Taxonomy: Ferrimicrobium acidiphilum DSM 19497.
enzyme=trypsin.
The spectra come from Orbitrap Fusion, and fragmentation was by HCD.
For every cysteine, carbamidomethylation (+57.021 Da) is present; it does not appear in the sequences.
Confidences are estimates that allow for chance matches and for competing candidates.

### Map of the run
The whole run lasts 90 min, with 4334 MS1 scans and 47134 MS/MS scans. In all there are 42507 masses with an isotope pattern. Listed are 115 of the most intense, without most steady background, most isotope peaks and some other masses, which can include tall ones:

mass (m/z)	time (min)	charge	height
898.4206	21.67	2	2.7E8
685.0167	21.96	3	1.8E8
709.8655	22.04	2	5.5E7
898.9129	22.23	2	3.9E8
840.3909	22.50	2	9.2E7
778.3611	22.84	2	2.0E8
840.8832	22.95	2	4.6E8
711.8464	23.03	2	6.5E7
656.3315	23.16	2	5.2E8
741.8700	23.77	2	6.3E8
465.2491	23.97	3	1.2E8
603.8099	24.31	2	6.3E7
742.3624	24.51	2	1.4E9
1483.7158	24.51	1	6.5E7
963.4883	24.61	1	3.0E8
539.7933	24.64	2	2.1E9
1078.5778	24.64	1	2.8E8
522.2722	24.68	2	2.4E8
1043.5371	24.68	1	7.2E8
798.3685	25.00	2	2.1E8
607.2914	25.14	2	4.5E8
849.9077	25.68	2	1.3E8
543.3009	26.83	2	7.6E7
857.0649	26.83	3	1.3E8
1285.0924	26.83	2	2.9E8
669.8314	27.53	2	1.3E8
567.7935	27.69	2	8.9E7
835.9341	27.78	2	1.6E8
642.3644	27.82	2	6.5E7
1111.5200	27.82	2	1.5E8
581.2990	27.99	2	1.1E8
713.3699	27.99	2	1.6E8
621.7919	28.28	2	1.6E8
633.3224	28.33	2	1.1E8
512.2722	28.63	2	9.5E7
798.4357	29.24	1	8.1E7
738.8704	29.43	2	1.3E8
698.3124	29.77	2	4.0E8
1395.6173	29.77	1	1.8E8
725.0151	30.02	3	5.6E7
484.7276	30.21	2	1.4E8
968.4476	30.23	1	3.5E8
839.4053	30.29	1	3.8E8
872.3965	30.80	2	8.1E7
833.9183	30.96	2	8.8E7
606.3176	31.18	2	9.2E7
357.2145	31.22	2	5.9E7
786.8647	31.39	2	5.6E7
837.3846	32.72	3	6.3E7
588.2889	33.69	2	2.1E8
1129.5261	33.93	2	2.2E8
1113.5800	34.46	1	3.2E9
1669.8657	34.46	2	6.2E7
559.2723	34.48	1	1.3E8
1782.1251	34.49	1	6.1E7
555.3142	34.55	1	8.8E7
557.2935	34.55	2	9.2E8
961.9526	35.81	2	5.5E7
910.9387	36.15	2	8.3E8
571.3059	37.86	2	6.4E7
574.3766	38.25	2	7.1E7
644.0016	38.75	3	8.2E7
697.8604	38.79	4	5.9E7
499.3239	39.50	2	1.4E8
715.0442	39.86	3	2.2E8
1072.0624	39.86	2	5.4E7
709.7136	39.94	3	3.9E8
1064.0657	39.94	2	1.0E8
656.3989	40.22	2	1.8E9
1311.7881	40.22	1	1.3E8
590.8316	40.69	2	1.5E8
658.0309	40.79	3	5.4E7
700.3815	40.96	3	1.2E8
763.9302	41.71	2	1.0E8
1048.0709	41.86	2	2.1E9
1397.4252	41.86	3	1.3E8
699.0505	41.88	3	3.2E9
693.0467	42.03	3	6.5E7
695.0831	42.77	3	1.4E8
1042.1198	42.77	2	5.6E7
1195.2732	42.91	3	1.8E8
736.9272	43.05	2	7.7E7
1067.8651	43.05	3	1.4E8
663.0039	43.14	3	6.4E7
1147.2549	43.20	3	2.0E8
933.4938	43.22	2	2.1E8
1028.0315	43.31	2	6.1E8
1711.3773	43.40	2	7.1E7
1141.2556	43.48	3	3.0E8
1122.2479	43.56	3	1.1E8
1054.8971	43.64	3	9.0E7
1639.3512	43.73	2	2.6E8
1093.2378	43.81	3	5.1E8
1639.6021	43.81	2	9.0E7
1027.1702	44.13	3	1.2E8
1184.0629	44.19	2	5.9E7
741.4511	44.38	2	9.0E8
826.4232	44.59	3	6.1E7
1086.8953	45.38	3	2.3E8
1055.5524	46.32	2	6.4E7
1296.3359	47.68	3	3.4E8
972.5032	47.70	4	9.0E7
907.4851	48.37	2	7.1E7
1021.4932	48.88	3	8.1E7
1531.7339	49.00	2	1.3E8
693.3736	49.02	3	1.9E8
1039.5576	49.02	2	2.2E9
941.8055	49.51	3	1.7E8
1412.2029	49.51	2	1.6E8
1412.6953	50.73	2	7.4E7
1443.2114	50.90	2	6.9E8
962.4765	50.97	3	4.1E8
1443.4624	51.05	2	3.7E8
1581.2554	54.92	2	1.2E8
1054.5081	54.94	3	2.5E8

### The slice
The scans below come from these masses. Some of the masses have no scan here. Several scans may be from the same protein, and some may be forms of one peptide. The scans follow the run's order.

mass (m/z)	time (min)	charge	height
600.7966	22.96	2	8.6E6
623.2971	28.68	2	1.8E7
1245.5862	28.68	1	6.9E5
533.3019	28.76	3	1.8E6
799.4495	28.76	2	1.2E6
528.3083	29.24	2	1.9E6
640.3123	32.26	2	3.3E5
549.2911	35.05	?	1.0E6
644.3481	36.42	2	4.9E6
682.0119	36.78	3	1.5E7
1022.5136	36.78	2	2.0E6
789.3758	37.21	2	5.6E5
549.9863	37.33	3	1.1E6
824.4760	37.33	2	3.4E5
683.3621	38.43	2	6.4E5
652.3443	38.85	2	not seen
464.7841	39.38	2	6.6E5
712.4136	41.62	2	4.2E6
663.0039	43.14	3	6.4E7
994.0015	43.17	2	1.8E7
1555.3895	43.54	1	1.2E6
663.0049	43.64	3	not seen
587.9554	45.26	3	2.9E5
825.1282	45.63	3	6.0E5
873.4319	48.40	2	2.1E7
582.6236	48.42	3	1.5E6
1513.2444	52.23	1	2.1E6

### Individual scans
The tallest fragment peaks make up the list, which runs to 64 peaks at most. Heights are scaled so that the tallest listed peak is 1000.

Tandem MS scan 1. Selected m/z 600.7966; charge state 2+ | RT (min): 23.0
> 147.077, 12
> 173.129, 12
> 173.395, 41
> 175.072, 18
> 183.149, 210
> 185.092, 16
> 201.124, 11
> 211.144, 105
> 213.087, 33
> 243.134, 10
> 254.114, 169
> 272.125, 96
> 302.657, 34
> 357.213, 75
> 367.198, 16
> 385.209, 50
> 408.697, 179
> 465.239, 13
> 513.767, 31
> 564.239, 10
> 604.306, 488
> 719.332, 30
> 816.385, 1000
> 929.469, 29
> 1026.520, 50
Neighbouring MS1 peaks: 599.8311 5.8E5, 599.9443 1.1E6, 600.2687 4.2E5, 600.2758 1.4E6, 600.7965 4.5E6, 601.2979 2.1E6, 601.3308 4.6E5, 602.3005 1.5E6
Fragment ions: 604.306: y6, 302.657: y6²⁺, 719.332: y7, 816.385: y8, 408.697: y8²⁺, 929.469: y9, 465.239: y9²⁺, 1026.520: y10, 513.767: y10²⁺, 175.072: b2, 272.125: b3, 385.209: b4, 254.114: b3-H2O, 367.198: b4-H2O, 147.077: a2, 357.213: a4, 183.149: int(PI-CO), 185.092: int(SP), 211.144: int(PI), 213.087: int(PD)
Best match: SSPIPDPSSASR
P(correct): 90%
Close rivals: nothing close
Protein: Acetoin:2,6-dichlorophenolindophenol oxidoreductase subunit alpha (acoA1, A0A0D8FWC0)

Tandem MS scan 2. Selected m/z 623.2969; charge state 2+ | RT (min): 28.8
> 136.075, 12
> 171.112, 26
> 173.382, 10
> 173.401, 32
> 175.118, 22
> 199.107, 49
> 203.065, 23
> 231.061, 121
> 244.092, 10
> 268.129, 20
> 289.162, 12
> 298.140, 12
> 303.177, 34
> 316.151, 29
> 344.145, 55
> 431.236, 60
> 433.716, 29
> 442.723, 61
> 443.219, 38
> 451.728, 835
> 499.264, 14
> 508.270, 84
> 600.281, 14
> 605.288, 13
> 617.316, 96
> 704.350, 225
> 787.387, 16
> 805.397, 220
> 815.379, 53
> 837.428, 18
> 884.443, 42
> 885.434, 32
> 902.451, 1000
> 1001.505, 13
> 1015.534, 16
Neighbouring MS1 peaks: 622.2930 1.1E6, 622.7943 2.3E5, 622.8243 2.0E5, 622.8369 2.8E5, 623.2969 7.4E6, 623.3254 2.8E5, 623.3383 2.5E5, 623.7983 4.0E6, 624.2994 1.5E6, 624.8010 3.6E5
Fragment ions: 175.118: y1, 303.177: y2, 431.236: y3, 617.316: y4, 704.350: y5, 805.397: y6, 902.451: y7, 451.728: y7²⁺, 1015.534: y8, 508.270: y8²⁺, 231.061: b2, 344.145: b3, 787.387: y6-H2O, 884.443: y7-H2O, 442.723: y7-H2O²⁺, 443.219: y7-NH3²⁺, 499.264: y8-H2O²⁺, 203.065: a2, 316.151: a3, 171.112: int(PT-CO), 199.107: int(PT), 600.281: int(PTSWQ)
Best match: DDLPTSWQQR
P(correct): 99%
Close rivals: nothing close
Protein: NAD-specific glutamate dehydrogenase (gdhB, A0A0D8FYP6)

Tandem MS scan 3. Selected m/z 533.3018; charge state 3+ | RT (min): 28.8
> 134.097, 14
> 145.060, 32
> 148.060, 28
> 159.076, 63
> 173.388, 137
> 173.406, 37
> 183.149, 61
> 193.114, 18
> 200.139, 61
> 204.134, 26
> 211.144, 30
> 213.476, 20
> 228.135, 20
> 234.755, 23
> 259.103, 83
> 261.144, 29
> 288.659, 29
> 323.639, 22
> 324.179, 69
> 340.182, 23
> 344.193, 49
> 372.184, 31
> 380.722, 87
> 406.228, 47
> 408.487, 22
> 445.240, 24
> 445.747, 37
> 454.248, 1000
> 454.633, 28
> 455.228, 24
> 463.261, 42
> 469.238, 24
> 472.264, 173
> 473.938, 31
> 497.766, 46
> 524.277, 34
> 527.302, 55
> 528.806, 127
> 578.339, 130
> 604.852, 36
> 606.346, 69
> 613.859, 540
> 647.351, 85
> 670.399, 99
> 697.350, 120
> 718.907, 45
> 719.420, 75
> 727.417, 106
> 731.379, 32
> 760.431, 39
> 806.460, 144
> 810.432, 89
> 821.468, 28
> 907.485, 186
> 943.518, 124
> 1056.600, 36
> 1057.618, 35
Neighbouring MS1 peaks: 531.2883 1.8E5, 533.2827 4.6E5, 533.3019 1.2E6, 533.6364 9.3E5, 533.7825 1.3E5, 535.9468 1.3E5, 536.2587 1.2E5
Fragment ions: 204.134: y2, 406.228: y4, 606.346: y6, 719.420: y7, 806.460: y8, 943.518: y9, 472.264: y9²⁺, 1056.600: y10, 528.806: y10²⁺, 578.339: y11²⁺, 613.859: y12²⁺, 670.399: y13²⁺, 727.417: y14²⁺, 145.060: b2, 259.103: b3, 372.184: b4, 463.261: y9-H2O²⁺, 604.852: y12-H2O²⁺, 718.907: y14-NH3²⁺, 524.277: b6-H2O, 344.193: a4, 527.302: prec-H2O³⁺, 159.076: int(TG), 200.139: int(NI-CO), 228.135: int(NI)
Best match: GSNIAVIHSITVTTGK
P(correct): 99%
Close rivals: nothing close
Protein: DUF5666 domain-containing protein (FEAC_27730, A0A0D8FQR7)

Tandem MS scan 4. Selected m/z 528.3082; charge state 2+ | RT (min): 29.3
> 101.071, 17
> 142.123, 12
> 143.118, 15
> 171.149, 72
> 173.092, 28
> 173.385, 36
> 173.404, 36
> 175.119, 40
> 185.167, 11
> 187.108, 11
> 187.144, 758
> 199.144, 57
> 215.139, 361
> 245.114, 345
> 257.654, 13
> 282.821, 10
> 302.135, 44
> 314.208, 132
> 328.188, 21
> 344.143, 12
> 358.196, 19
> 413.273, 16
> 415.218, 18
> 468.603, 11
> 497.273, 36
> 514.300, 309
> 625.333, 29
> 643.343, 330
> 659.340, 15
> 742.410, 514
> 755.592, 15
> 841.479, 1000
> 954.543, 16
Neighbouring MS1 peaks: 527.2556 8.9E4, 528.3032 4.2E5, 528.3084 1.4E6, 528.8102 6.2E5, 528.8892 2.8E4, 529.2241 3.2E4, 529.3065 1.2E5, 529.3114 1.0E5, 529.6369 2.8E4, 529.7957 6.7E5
Fragment ions: 175.119: y1, 514.300: y4, 257.654: y4²⁺, 643.343: y5, 742.410: y6, 841.479: y7, 215.139: b2, 314.208: b3, 413.273: b4, 497.273: y4-NH3, 625.333: y5-H2O, 187.144: a2, 171.149: int(VV-CO), 199.144: int(VV), 328.188: int(VVE)
Best match: TIVVEPLER
P(correct): 99%
Close rivals: nothing close
Protein: Elongation factor G (fusA1, A0A0D8FYU7)

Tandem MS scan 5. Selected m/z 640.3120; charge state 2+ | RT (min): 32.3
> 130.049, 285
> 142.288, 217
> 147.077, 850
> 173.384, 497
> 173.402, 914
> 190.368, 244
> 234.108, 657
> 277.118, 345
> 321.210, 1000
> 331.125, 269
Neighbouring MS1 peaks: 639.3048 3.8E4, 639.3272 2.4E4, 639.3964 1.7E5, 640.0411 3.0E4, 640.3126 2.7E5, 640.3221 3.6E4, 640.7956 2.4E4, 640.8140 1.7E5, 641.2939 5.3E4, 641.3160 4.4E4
Fragment ions: 147.077: y1, 234.108: y2, 277.118: b2, 130.049: y1-NH3, 331.125: y3-H2O
Best match: EFLTQAQIDSQ
P(correct): 85%
Close rivals: nothing close
Protein: NAD-specific glutamate dehydrogenase (gdhB, A0A0D8FYP6)

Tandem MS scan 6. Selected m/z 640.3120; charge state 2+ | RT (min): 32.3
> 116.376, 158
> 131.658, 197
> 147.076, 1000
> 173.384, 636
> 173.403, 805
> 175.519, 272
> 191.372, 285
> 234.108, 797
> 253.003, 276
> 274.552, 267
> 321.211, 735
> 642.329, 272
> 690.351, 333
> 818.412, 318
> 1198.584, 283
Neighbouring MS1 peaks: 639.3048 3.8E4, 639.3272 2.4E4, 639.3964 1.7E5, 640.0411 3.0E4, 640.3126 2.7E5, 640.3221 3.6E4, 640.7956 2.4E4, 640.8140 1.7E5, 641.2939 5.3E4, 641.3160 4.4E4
Fragment ions: 147.076: y1, 234.108: y2, 690.351: b6, 818.412: b7
Best match: EFLTQAQIDSQ
P(correct): 90%
Close rivals: nothing close
Protein: NAD-specific glutamate dehydrogenase (gdhB, A0A0D8FYP6)

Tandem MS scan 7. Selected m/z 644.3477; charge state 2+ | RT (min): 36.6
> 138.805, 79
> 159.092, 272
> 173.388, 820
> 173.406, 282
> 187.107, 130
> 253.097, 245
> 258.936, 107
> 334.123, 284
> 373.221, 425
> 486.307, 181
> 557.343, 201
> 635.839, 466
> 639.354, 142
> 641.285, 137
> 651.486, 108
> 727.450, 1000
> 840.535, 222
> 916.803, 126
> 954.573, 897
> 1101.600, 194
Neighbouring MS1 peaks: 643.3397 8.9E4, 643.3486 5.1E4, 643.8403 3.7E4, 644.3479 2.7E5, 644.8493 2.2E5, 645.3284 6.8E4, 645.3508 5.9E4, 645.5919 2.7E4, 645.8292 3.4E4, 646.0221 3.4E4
Fragment ions: 373.221: y3, 486.307: y4, 557.343: y5, 727.450: y7, 840.535: y8, 954.573: y9, 334.123: b2, 635.839: prec-NH3²⁺, 159.092: W immonium
Best match: WM(ox)NLGLALPTR
P(correct): 99%
Close rivals: nothing close
Protein: Multiple sugar-binding protein (msmE, A0A0D8FU92)

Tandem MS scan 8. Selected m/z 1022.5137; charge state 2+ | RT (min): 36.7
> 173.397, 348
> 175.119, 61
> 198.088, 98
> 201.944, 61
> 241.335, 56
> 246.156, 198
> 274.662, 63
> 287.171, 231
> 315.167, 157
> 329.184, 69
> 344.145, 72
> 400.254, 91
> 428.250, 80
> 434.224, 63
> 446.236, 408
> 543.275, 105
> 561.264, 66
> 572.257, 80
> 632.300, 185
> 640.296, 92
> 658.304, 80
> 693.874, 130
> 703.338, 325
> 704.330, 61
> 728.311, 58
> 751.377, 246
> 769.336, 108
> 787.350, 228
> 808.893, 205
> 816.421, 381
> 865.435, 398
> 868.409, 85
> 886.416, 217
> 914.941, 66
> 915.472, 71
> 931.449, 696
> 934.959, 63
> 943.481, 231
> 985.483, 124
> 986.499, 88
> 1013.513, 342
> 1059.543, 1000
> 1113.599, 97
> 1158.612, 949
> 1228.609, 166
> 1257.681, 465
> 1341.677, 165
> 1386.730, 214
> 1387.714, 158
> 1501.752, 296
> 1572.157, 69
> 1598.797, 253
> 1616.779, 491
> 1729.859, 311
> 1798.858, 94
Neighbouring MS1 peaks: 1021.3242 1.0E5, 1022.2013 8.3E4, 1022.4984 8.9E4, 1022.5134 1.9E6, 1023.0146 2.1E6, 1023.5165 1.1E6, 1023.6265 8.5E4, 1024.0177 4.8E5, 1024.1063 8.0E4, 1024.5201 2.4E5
Fragment ions: 175.119: y1, 246.156: y2, 446.236: y4, 561.264: y5, 632.300: y6, 703.338: y7, 816.421: y8, 931.449: y9, 1059.543: y10, 1158.612: y11, 1257.681: y12, 1386.730: y13, 1501.752: y14, 751.377: y14²⁺, 1616.779: y15, 808.893: y15²⁺, 1729.859: y16, 865.435: y16²⁺, 943.481: y18²⁺, 315.167: b4, 428.250: b5, 543.275: b6, 658.304: b7, 787.350: b8, 886.416: b9, 985.483: b10, 1228.609: b12, 1341.677: b13, 1598.797: b16, 1798.858: b18, 934.959: y18-NH3²⁺, 198.088: b3-H2O, 640.296: b7-H2O, 769.336: b8-H2O, 868.409: b9-H2O, 287.171: a4, 400.254: a5, 1013.513: prec-H2O²⁺, 344.145: int(LDD)
Best match: ASGVLDDEVVKDIAADAEAR
P(correct): 99%
Close rivals: nothing close
Protein: Acetoin:2,6-dichlorophenolindophenol oxidoreductase subunit alpha (acoA1, A0A0D8FWC0)

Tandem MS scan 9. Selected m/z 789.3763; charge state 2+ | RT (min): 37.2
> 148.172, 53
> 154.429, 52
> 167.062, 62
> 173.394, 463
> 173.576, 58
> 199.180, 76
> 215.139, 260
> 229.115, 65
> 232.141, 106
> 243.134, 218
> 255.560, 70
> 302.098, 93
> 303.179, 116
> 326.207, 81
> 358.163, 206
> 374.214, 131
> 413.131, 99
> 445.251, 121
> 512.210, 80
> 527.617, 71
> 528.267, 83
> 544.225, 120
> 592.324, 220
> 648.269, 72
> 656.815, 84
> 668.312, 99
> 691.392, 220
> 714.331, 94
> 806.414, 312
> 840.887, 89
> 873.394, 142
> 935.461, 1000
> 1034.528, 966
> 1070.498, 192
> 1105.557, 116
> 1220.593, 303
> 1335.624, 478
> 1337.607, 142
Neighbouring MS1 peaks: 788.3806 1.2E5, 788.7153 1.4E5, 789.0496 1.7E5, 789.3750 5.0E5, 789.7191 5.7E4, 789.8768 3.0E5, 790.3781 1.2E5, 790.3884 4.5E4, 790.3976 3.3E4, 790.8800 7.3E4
Fragment ions: 232.141: y2, 303.179: y3, 374.214: y4, 445.251: y5, 592.324: y6, 691.392: y7, 806.414: y8, 935.461: y9, 1034.528: y10, 1105.557: y11, 1220.593: y12, 1335.624: y13, 668.312: y13²⁺, 243.134: b2, 358.163: b3, 544.225: b5, 215.139: a2, 302.098: int(DN(deam)A)
Best match: IEDN(deam)AVEDVFAAAGR
P(correct): 99%
Close rivals: nothing close
Protein: Acetoin:2,6-dichlorophenolindophenol oxidoreductase subunit alpha (acoA1, A0A0D8FWC0)

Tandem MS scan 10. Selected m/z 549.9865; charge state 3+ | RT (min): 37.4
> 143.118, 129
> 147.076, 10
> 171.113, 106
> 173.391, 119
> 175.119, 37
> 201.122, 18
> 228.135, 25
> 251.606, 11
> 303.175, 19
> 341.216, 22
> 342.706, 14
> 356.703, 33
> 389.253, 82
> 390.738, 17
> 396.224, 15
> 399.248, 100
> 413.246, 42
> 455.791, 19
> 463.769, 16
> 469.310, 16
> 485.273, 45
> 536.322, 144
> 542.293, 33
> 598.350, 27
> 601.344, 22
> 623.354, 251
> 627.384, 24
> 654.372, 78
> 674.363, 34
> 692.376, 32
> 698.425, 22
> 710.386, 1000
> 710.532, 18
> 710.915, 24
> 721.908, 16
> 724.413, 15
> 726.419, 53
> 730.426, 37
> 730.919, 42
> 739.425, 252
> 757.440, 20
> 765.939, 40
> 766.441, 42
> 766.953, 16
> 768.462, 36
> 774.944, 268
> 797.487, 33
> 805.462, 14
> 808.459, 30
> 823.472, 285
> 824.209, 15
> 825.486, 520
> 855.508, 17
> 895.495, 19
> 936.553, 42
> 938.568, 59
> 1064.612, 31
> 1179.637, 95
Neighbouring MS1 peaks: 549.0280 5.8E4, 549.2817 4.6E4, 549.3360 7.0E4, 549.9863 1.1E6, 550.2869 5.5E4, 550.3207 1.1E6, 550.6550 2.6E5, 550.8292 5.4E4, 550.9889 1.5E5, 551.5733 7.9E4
Fragment ions: 175.119: y1, 389.253: y3, 536.322: y4, 623.354: y5, 710.386: y6, 823.472: y7, 936.553: y8, 1064.612: y9, 1179.637: y10, 654.372: y11²⁺, 710.915: y12²⁺, 739.425: y13²⁺, 774.944: y14²⁺, 171.113: b2, 228.135: b3, 341.216: b4, 469.310: b5, 356.703: b7²⁺, 825.486: b8, 413.246: b8²⁺, 938.568: b9, 303.175: y5-H2O²⁺, 692.376: y6-H2O, 805.462: y7-H2O, 730.426: y13-H2O²⁺, 730.919: y13-NH3²⁺, 765.939: y14-H2O²⁺, 808.459: b8-NH3, 143.118: a2, 797.487: a8, 201.122: int(LS), 485.273: int(LKDQ), 766.441: y14-H2O²⁺ M+1
Best match: VAGLKDQLLSSFTIR
P(correct): 99%
Close rivals: nothing close
Protein: Polyphosphate kinase (ppk, A0A0D8FYC9)

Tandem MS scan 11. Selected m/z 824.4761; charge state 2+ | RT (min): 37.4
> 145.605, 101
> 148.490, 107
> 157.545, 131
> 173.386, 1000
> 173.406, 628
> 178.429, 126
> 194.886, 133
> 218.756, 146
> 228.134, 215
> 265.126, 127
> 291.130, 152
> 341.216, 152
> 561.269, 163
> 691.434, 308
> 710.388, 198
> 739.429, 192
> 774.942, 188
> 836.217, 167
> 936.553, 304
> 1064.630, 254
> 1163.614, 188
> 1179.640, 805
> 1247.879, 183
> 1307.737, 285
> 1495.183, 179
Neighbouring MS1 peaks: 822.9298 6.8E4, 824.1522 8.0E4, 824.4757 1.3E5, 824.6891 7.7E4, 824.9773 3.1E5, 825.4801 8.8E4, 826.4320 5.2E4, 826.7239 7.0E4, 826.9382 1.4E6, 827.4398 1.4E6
The same neutral mass as scan 10, in a different charge state and at about the same time. Recurring here: scan 10's b3, b4, y6, y8, y9, y10, y13²⁺ and y14²⁺.
Fragment ions: 710.388: y6, 936.553: y8, 1064.630: y9, 1179.640: y10, 1307.737: y11, 739.429: y13²⁺, 774.942: y14²⁺, 228.134: b3, 341.216: b4
Best match: VAGLKDQLLSSFTIR
P(correct): 99%
Close rivals: nothing close
Protein: Polyphosphate kinase (ppk, A0A0D8FYC9)

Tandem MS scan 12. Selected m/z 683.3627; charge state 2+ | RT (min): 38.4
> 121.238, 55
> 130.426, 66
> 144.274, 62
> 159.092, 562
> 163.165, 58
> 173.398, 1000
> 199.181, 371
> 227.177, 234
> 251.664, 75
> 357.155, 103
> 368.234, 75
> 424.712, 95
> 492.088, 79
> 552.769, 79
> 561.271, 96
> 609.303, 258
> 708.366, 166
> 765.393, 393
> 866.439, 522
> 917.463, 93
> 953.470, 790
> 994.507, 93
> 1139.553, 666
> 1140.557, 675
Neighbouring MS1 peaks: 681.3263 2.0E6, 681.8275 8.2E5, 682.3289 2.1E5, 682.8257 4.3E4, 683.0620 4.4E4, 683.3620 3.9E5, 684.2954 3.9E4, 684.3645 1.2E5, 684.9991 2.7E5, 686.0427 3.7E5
Fragment ions: 609.303: y5, 708.366: y6, 765.393: y7, 866.439: y8, 953.470: y9, 1139.553: y10, 227.177: b2, 561.271: y10-H2O²⁺, 199.181: a2, 159.092: W immonium, 1140.557: y10 M+1
Best match: LLWSTGVSFEAR
P(correct): 99%
Close rivals: nothing close
Protein: NAD-specific glutamate dehydrogenase (gdhB, A0A0D8FYP6)

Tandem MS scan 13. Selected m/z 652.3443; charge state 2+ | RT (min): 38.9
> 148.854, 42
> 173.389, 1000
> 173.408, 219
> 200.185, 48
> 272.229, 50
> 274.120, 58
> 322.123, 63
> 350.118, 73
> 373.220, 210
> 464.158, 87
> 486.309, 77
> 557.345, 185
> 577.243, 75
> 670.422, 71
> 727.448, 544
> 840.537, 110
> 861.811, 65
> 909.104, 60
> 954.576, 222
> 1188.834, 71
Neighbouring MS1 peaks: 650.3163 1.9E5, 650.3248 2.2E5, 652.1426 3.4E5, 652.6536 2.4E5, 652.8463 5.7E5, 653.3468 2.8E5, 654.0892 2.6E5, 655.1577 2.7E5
Compared with scan 7, the neutral mass is about 15.99 Da heavier. The peaks in common include scan 7's y3, y4, y5, y7, y8 and y9. Shifted by that mass: that scan's b2 to 350.118.
Fragment ions: 373.220: y3, 486.309: y4, 557.345: y5, 670.422: y6, 727.448: y7, 840.537: y8, 954.576: y9, 350.118: b2, 464.158: b3, 577.243: b4, 322.123: a2
Best match: W(diox)MNLGLALPTR
P(correct): 75%
Close rivals: WM(diox)NLGLALPTR, 15%
The site of the modification is ambiguous.
Protein: Multiple sugar-binding protein (msmE, A0A0D8FU92)

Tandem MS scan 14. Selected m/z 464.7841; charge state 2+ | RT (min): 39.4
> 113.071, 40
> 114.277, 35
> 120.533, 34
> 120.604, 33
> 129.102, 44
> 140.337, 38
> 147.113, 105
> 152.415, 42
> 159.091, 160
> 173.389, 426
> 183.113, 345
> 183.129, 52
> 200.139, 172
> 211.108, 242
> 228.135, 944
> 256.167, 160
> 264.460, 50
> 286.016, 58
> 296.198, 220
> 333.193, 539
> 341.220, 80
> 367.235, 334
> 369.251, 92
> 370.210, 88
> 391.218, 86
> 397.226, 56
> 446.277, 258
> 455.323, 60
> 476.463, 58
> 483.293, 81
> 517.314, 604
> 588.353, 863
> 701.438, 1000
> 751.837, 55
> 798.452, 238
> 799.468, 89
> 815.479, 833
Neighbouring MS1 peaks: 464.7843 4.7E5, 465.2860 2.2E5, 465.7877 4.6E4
Fragment ions: 147.113: y1, 333.193: y2, 446.277: y3, 517.314: y4, 588.353: y5, 701.438: y6, 815.479: y7, 228.135: b2, 341.220: b3, 483.293: b5, 129.102: y1-H2O, 798.452: y7-NH3, 211.108: b2-NH3, 200.139: a2, 256.167: int(LAA), 369.251: int(LAAL), 370.210: int(NLAA), 159.091: W immonium
Best match: LNLAALWK
P(correct): 99%
Close rivals: nothing close
Protein: Acetoin:2,6-dichlorophenolindophenol oxidoreductase subunit alpha (acoA1, A0A0D8FWC0)

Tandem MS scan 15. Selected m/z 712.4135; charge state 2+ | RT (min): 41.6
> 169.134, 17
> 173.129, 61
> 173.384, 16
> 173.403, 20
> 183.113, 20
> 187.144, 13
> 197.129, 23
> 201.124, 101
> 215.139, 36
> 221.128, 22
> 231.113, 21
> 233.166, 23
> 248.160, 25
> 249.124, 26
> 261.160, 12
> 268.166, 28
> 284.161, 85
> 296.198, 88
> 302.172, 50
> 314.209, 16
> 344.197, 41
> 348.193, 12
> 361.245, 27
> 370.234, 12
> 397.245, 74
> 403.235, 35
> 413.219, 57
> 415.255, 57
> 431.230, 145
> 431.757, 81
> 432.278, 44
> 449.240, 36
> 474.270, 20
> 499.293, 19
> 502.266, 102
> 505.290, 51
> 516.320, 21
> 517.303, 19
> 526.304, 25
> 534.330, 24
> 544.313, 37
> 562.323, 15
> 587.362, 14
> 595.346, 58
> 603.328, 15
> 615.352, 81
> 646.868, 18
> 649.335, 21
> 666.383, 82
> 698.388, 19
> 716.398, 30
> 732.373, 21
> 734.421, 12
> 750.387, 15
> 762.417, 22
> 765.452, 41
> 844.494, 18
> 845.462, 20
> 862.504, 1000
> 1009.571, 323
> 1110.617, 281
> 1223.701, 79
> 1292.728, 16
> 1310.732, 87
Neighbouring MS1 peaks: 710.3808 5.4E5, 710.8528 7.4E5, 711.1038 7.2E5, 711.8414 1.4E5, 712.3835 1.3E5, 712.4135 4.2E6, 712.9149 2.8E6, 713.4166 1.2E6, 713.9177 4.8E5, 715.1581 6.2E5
Fragment ions: 248.160: y2, 361.245: y3, 432.278: y4, 595.346: y5, 666.383: y6, 765.452: y7, 862.504: y8, 431.757: y8²⁺, 1009.571: y9, 505.290: y9²⁺, 1110.617: y10, 1223.701: y11, 1310.732: y12, 201.124: b2, 314.209: b3, 415.255: b4, 562.323: b5, 844.494: y8-H2O, 1292.728: y12-H2O, 646.868: y12-H2O²⁺, 183.113: b2-H2O, 296.198: b3-H2O, 397.245: b4-H2O, 544.313: b5-H2O, 173.129: a2, 534.330: a5, 169.134: int(PV-CO), 187.144: int(LT-CO), 197.129: int(PV), 215.139: int(LT), 221.128: int(TF-CO), 231.113: int(TF-H2O), 249.124: int(TF), 268.166: int(PVA), 284.161: int(SLT-H2O), 302.172: int(SLT), 344.197: int(FPV), 348.193: int(YAI), 431.230: int(PVAY), 449.240: int(SLTF), 502.266: int(PVAYA), 615.352: int(PVAYAI)
Best match: ISLTFPVAYAITK
P(correct): 99%
Close rivals: nothing close
Protein: Multiple sugar-binding protein (msmE, A0A0D8FU92)

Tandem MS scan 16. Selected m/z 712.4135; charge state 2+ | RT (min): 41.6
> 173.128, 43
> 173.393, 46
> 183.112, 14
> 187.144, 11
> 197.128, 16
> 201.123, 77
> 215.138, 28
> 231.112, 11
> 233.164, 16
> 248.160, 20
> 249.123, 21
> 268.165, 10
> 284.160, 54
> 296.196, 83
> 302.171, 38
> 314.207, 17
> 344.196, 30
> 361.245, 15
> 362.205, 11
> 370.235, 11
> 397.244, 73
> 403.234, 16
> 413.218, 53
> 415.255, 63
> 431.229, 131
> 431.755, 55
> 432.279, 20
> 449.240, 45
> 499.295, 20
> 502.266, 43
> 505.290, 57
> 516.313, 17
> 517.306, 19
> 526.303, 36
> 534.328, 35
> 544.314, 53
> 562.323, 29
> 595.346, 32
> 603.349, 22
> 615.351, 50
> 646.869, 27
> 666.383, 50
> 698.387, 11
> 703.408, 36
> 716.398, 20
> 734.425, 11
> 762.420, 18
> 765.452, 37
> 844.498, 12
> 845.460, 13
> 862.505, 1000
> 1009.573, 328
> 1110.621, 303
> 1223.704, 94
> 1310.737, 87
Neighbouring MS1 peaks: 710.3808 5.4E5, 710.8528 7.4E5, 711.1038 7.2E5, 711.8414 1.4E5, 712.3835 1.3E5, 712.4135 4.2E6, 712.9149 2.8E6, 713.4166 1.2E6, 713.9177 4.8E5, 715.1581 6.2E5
The same precursor as scan 15 and at about the same time. The peaks in common include that scan's y7, y8, y8²⁺, y9, y9²⁺, y10, y11 and y12.
Fragment ions: 248.160: y2, 361.245: y3, 432.279: y4, 595.346: y5, 666.383: y6, 765.452: y7, 862.505: y8, 431.755: y8²⁺, 1009.573: y9, 505.290: y9²⁺, 1110.621: y10, 1223.704: y11, 1310.737: y12, 201.123: b2, 314.207: b3, 415.255: b4, 562.323: b5, 844.498: y8-H2O, 603.349: y11-H2O²⁺, 646.869: y12-H2O²⁺, 183.112: b2-H2O, 296.196: b3-H2O, 397.244: b4-H2O, 544.314: b5-H2O, 173.128: a2, 534.328: a5, 703.408: prec-H2O²⁺, 187.144: int(LT-CO), 197.128: int(PV), 215.138: int(LT), 231.112: int(TF-H2O), 249.123: int(TF), 268.165: int(PVA), 284.160: int(SLT-H2O), 302.171: int(SLT), 344.196: int(FPV), 362.205: int(LTF), 431.229: int(PVAY), 449.240: int(SLTF), 502.266: int(PVAYA), 615.351: int(PVAYAI)
Best match: ISLTFPVAYAITK
P(correct): 99%
Close rivals: nothing close
Protein: Multiple sugar-binding protein (msmE, A0A0D8FU92)

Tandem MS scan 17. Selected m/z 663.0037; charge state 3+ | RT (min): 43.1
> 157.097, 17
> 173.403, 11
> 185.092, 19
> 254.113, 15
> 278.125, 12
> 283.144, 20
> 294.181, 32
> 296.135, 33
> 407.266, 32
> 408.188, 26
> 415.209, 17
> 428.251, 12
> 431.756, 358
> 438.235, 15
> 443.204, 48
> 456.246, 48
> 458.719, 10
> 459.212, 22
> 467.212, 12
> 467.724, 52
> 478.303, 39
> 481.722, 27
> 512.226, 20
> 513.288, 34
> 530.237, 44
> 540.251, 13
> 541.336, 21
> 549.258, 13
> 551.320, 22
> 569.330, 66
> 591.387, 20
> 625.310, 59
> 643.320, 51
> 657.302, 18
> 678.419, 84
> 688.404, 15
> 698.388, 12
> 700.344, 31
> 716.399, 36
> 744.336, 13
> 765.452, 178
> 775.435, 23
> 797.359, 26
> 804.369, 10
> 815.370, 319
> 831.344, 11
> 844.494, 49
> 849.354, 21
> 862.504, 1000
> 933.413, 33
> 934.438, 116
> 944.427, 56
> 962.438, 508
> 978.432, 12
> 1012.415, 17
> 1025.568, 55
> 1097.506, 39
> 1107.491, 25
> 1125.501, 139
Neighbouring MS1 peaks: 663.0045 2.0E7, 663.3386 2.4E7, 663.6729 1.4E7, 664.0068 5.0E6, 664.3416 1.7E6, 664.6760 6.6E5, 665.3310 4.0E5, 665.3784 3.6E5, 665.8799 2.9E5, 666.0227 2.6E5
Fragment ions: 294.181: y2, 407.266: y3, 478.303: y4, 591.387: y5, 678.419: y6, 765.452: y7, 862.504: y8, 431.756: y8²⁺, 1025.568: y9, 513.288: y9²⁺, 296.135: b3, 443.204: b4, 530.237: b5, 643.320: b6, 700.344: b7, 815.370: b8, 408.188: b8²⁺, 962.438: b9, 481.722: b9²⁺, 1125.501: b10, 844.494: y8-H2O, 278.125: b3-H2O, 512.226: b5-H2O, 625.310: b6-H2O, 797.359: b8-H2O, 944.427: b9-H2O, 1107.491: b10-H2O, 415.209: a4, 934.438: a9, 1097.506: a10, 157.097: int(PS-CO), 185.092: int(PS), 456.246: int(PSSLA), 569.330: int(PSSLAL)
Best match: ASHFSIGDFYPSSLALFK
P(correct): 99%
Close rivals: nothing close
Protein: Multiple sugar-binding protein (msmE, A0A0D8FU92)

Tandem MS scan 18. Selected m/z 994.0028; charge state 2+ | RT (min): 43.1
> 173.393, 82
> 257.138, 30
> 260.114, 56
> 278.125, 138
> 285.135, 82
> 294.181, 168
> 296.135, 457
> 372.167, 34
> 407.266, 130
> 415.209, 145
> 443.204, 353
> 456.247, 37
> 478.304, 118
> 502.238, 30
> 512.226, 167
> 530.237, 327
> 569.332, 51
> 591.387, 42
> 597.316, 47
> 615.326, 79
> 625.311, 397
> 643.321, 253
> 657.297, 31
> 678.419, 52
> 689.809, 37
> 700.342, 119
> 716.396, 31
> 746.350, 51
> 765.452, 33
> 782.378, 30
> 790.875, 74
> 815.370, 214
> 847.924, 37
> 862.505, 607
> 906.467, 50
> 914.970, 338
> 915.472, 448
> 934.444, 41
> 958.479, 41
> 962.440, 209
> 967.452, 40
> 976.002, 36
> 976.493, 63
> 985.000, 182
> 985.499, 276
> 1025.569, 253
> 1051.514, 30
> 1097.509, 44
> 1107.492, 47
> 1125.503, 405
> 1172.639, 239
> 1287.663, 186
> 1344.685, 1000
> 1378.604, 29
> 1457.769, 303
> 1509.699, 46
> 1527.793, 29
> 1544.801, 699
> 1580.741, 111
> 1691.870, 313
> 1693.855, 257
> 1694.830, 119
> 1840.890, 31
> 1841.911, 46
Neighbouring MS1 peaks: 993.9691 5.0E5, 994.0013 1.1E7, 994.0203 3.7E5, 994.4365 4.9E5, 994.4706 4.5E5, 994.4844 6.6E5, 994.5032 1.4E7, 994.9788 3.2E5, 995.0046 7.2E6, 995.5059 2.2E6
The same neutral mass as scan 17, at another charge and at about the same time. The peaks in common include that scan's y2, y3, y4, y5, y6, y7, y8 and y9.
Fragment ions: 294.181: y2, 407.266: y3, 478.304: y4, 591.387: y5, 678.419: y6, 765.452: y7, 862.505: y8, 1025.569: y9, 1172.639: y10, 1287.663: y11, 1344.685: y12, 1457.769: y13, 1544.801: y14, 1691.870: y15, 914.970: y16²⁺, 958.479: y17²⁺, 296.135: b3, 443.204: b4, 530.237: b5, 643.321: b6, 700.342: b7, 815.370: b8, 962.440: b9, 1125.503: b10, 1509.699: b14, 1580.741: b15, 790.875: b15²⁺, 1840.890: b17, 278.125: b3-H2O, 512.226: b5-H2O, 625.311: b6-H2O, 1107.492: b10-H2O, 1378.604: b13-H2O, 689.809: b13-H2O²⁺, 746.350: b14-H2O²⁺, 415.209: a4, 502.238: a5, 615.326: a6, 934.444: a9, 1097.509: a10, 985.000: prec-H2O²⁺, 257.138: int(HF-CO), 285.135: int(HF), 372.167: int(SHF), 456.247: int(PSSLA), 569.332: int(PSSLAL), 915.472: y16²⁺ M+1, 985.499: prec-H2O²⁺ M+1
Best match: ASHFSIGDFYPSSLALFK
P(correct): 99%
Close rivals: nothing close
Protein: Multiple sugar-binding protein (msmE, A0A0D8FU92)

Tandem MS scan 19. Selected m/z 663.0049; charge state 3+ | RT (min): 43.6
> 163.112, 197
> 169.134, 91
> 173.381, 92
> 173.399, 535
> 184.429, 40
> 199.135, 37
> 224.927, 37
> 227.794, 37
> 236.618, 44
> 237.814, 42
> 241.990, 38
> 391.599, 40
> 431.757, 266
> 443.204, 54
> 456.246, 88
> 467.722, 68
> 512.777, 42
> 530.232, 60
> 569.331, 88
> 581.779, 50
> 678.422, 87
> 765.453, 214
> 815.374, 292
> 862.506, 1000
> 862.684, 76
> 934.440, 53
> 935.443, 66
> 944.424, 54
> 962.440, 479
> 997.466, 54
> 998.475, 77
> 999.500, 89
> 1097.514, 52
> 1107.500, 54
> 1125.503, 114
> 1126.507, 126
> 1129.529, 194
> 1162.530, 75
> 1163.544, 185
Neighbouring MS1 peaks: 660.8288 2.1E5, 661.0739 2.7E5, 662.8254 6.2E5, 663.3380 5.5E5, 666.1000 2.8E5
Same neutral mass as scan 18, in a different charge state. Recurring here: that scan's b4, b5, b8, b9, b10, y6, y7 and y8.
Fragment ions: 678.422: y6, 765.453: y7, 862.506: y8, 431.757: y8²⁺, 443.204: b4, 530.232: b5, 815.374: b8, 962.440: b9, 1125.503: b10, 944.424: b9-H2O, 1107.500: b10-H2O, 934.440: a9, 1097.514: a10, 456.246: int(PSSLA), 569.331: int(PSSLAL), 1126.507: b10 M+1
Best match: ASHFSIGDFYPSSLALFK
P(correct): 90%
Close rivals: nothing close
Protein: Multiple sugar-binding protein (msmE, A0A0D8FU92)

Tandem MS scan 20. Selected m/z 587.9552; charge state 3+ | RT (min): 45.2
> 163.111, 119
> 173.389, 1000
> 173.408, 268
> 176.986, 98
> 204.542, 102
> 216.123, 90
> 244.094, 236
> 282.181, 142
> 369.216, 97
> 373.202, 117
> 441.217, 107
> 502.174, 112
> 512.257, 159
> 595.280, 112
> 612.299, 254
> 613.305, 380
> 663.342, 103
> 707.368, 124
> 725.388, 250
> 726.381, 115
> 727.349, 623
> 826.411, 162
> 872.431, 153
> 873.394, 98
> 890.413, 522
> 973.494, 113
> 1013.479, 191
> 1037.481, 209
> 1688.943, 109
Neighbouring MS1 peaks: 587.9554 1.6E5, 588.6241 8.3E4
Fragment ions: 441.217: y3, 512.257: y4, 613.305: y5, 727.349: y6, 890.413: y7, 1037.481: y8, 244.094: b2, 612.299: b6, 725.388: b7, 826.411: y7-CH4SO, 873.394: y7-NH3, 595.280: b6-NH3, 282.181: int(PLA), 369.216: int(SPLA)
Best match: DQSPLALFYNTAM(ox)FK
P(correct): 99%
Close rivals: nothing close
Protein: Multiple sugar-binding protein (msmE, A0A0D8FU92)

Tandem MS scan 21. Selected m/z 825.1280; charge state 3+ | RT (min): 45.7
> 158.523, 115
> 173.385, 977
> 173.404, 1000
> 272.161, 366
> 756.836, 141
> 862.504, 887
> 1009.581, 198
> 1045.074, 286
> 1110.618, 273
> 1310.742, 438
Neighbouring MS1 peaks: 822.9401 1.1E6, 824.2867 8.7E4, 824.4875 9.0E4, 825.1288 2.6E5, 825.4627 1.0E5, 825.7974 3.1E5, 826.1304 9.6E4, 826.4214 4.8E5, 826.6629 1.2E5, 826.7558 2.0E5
Compared with scan 15, the neutral mass is about 1049.55 Da heavier. The peaks in common include that scan's y8, y9, y10 and y12.
Fragment ions: 862.504: y8, 1009.581: y9, 1110.618: y10, 1310.742: y12, 1045.074: y20²⁺, 272.161: b3
Best match: TAVLPSGPVNNISLTFPVAYAITK
P(correct): 90%
Close rivals: nothing close
Protein: Multiple sugar-binding protein (msmE, A0A0D8FU92)

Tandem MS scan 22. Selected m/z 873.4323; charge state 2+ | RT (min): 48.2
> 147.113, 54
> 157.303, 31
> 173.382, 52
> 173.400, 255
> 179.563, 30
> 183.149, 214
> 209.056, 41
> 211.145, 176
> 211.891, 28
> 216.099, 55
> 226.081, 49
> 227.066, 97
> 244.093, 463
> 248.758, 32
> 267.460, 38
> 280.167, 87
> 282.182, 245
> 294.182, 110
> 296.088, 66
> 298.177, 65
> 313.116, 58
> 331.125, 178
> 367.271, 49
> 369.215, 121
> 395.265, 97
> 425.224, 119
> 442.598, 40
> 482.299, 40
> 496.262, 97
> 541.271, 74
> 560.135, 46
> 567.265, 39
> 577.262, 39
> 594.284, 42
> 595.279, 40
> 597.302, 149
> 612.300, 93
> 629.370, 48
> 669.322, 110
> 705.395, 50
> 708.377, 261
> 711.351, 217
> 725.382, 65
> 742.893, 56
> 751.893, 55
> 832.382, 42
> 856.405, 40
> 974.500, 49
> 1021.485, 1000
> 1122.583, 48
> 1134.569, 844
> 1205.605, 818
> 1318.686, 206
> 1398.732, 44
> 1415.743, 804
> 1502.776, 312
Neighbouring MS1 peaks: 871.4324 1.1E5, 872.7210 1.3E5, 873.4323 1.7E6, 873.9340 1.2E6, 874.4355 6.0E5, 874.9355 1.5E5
Compared with scan 20, this peptide measures about 15.99 Da lighter. The peaks in common include that scan's b2, b6 and b7. Moved by the same mass: scan 20's y3 to 425.224, y4 to 496.262, y5 to 597.302, y6 to 711.351, y8 to 1021.485.
Fragment ions: 147.113: y1, 294.182: y2, 425.224: y3, 496.262: y4, 597.302: y5, 711.351: y6, 1021.485: y8, 1134.569: y9, 1205.605: y10, 1318.686: y11, 1415.743: y12, 708.377: y12²⁺, 1502.776: y13, 751.893: y13²⁺, 244.093: b2, 331.125: b3, 612.300: b6, 725.382: b7, 856.405: y7-H2O, 742.893: y13-H2O²⁺, 226.081: b2-H2O, 227.066: b2-NH3, 313.116: b3-H2O, 594.284: b6-H2O, 595.279: b6-NH3, 216.099: a2, 183.149: int(PL-CO), 211.145: int(PL), 280.167: int(SPL-H2O), 282.182: int(PLA), 298.177: int(SPL), 369.215: int(SPLA), 395.265: int(PLAL), 705.395: int(PLALFY)
Best match: DQSPLALFYNTAMFK
P(correct): 99%
Close rivals: nothing close
Protein: Multiple sugar-binding protein (msmE, A0A0D8FU92)

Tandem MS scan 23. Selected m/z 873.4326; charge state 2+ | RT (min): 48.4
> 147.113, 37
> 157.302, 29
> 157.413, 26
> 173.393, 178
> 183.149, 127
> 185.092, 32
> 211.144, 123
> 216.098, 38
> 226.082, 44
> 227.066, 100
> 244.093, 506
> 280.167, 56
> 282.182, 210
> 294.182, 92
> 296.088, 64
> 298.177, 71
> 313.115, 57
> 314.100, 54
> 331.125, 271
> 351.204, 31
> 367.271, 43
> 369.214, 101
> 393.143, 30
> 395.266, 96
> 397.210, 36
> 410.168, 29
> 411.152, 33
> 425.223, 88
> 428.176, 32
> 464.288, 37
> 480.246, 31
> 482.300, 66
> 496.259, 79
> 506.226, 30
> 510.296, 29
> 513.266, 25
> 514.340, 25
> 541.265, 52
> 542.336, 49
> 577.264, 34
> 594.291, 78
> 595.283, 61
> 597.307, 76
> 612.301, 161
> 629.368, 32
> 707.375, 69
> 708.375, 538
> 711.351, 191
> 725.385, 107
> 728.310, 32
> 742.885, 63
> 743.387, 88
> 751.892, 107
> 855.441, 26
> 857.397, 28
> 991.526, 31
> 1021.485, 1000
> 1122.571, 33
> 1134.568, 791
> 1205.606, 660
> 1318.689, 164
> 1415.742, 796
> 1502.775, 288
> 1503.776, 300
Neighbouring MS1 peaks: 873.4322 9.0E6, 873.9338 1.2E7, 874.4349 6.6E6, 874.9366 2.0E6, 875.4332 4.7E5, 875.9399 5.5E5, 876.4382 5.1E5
The same precursor as scan 22 and at about the same time. Shared peaks include scan 22's y8, y9, y10, y11, y12, y12²⁺, y13 and y13²⁺.
Fragment ions: 147.113: y1, 294.182: y2, 425.223: y3, 496.259: y4, 597.307: y5, 711.351: y6, 1021.485: y8, 1134.568: y9, 1205.606: y10, 1318.689: y11, 1415.742: y12, 708.375: y12²⁺, 1502.775: y13, 751.892: y13²⁺, 244.093: b2, 331.125: b3, 428.176: b4, 541.265: b5, 612.301: b6, 725.385: b7, 742.885: y13-H2O²⁺, 226.082: b2-H2O, 227.066: b2-NH3, 313.115: b3-H2O, 314.100: b3-NH3, 410.168: b4-H2O, 411.152: b4-NH3, 594.291: b6-H2O, 707.375: b7-H2O, 216.098: a2, 513.266: a5, 183.149: int(PL-CO), 185.092: int(SP), 211.144: int(PL), 280.167: int(SPL-H2O), 282.182: int(PLA), 298.177: int(SPL), 369.214: int(SPLA), 395.266: int(PLAL), 542.336: int(PLALF), 743.387: y13-H2O²⁺ M+1, 1503.776: y13 M+1
Best match: DQSPLALFYNTAMFK
P(correct): 99%
Close rivals: nothing close
Protein: Multiple sugar-binding protein (msmE, A0A0D8FU92)

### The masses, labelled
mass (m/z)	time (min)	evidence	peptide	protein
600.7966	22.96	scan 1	SSPIPDPSSASR	acoA1
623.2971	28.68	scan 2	DDLPTSWQQR	gdhB
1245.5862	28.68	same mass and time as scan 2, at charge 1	DDLPTSWQQR	gdhB
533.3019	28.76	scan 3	GSNIAVIHSITVTTGK	DUF5666 domain-containing protein (A0A0D8FQR7)
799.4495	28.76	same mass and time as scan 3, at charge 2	GSNIAVIHSITVTTGK	DUF5666 domain-containing protein (A0A0D8FQR7)
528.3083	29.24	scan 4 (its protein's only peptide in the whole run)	TIVVEPLER	fusA1 (rests on one peptide)
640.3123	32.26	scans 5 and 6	EFLTQAQIDSQ	gdhB
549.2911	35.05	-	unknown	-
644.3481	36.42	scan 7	WM(ox)NLGLALPTR	msmE
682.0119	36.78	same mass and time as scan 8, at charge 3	ASGVLDDEVVKDIAADAEAR	acoA1
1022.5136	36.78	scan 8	ASGVLDDEVVKDIAADAEAR	acoA1
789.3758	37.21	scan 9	IEDN(deam)AVEDVFAAAGR	acoA1
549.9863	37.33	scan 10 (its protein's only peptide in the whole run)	VAGLKDQLLSSFTIR	ppk (rests on one peptide)
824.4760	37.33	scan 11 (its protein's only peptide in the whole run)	VAGLKDQLLSSFTIR	ppk (rests on one peptide)
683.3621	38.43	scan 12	LLWSTGVSFEAR	gdhB
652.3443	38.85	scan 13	W(diox)MNLGLALPTR (site uncertain)	msmE
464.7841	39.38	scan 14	LNLAALWK	acoA1
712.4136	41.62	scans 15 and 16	ISLTFPVAYAITK	msmE
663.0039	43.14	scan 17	ASHFSIGDFYPSSLALFK	msmE
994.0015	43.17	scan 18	ASHFSIGDFYPSSLALFK	msmE
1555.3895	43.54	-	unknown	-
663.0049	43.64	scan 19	ASHFSIGDFYPSSLALFK	msmE
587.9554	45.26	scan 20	DQSPLALFYNTAM(ox)FK	msmE
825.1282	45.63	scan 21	TAVLPSGPVNNISLTFPVAYAITK	msmE
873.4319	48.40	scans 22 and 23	DQSPLALFYNTAMFK	msmE
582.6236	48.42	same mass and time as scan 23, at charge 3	DQSPLALFYNTAMFK	msmE
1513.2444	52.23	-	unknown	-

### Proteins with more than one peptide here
- Scans 1, 8, 9 and 14: 4 peptides of Acetoin:2,6-dichlorophenolindophenol oxidoreductase subunit alpha (acoA1, A0A0D8FWC0). These scans cover residues 164-171, 212-226, 280-299 and 309-320 of its 324 residues.
- Scans 2, 5, 6 and 12: 3 peptides of NAD-specific glutamate dehydrogenase (gdhB, A0A0D8FYP6). These scans cover residues 1356-1367, 1419-1428 and 1430-1440 of its 1555 residues.
- Scans 7, 13, 15, 16, 17, 18, 19, 20, 21, 22 and 23: 5 peptides of Multiple sugar-binding protein (msmE, A0A0D8FU92). These scans cover residues 89-106, 117-131, 257-280 and 304-314 of its 389 residues.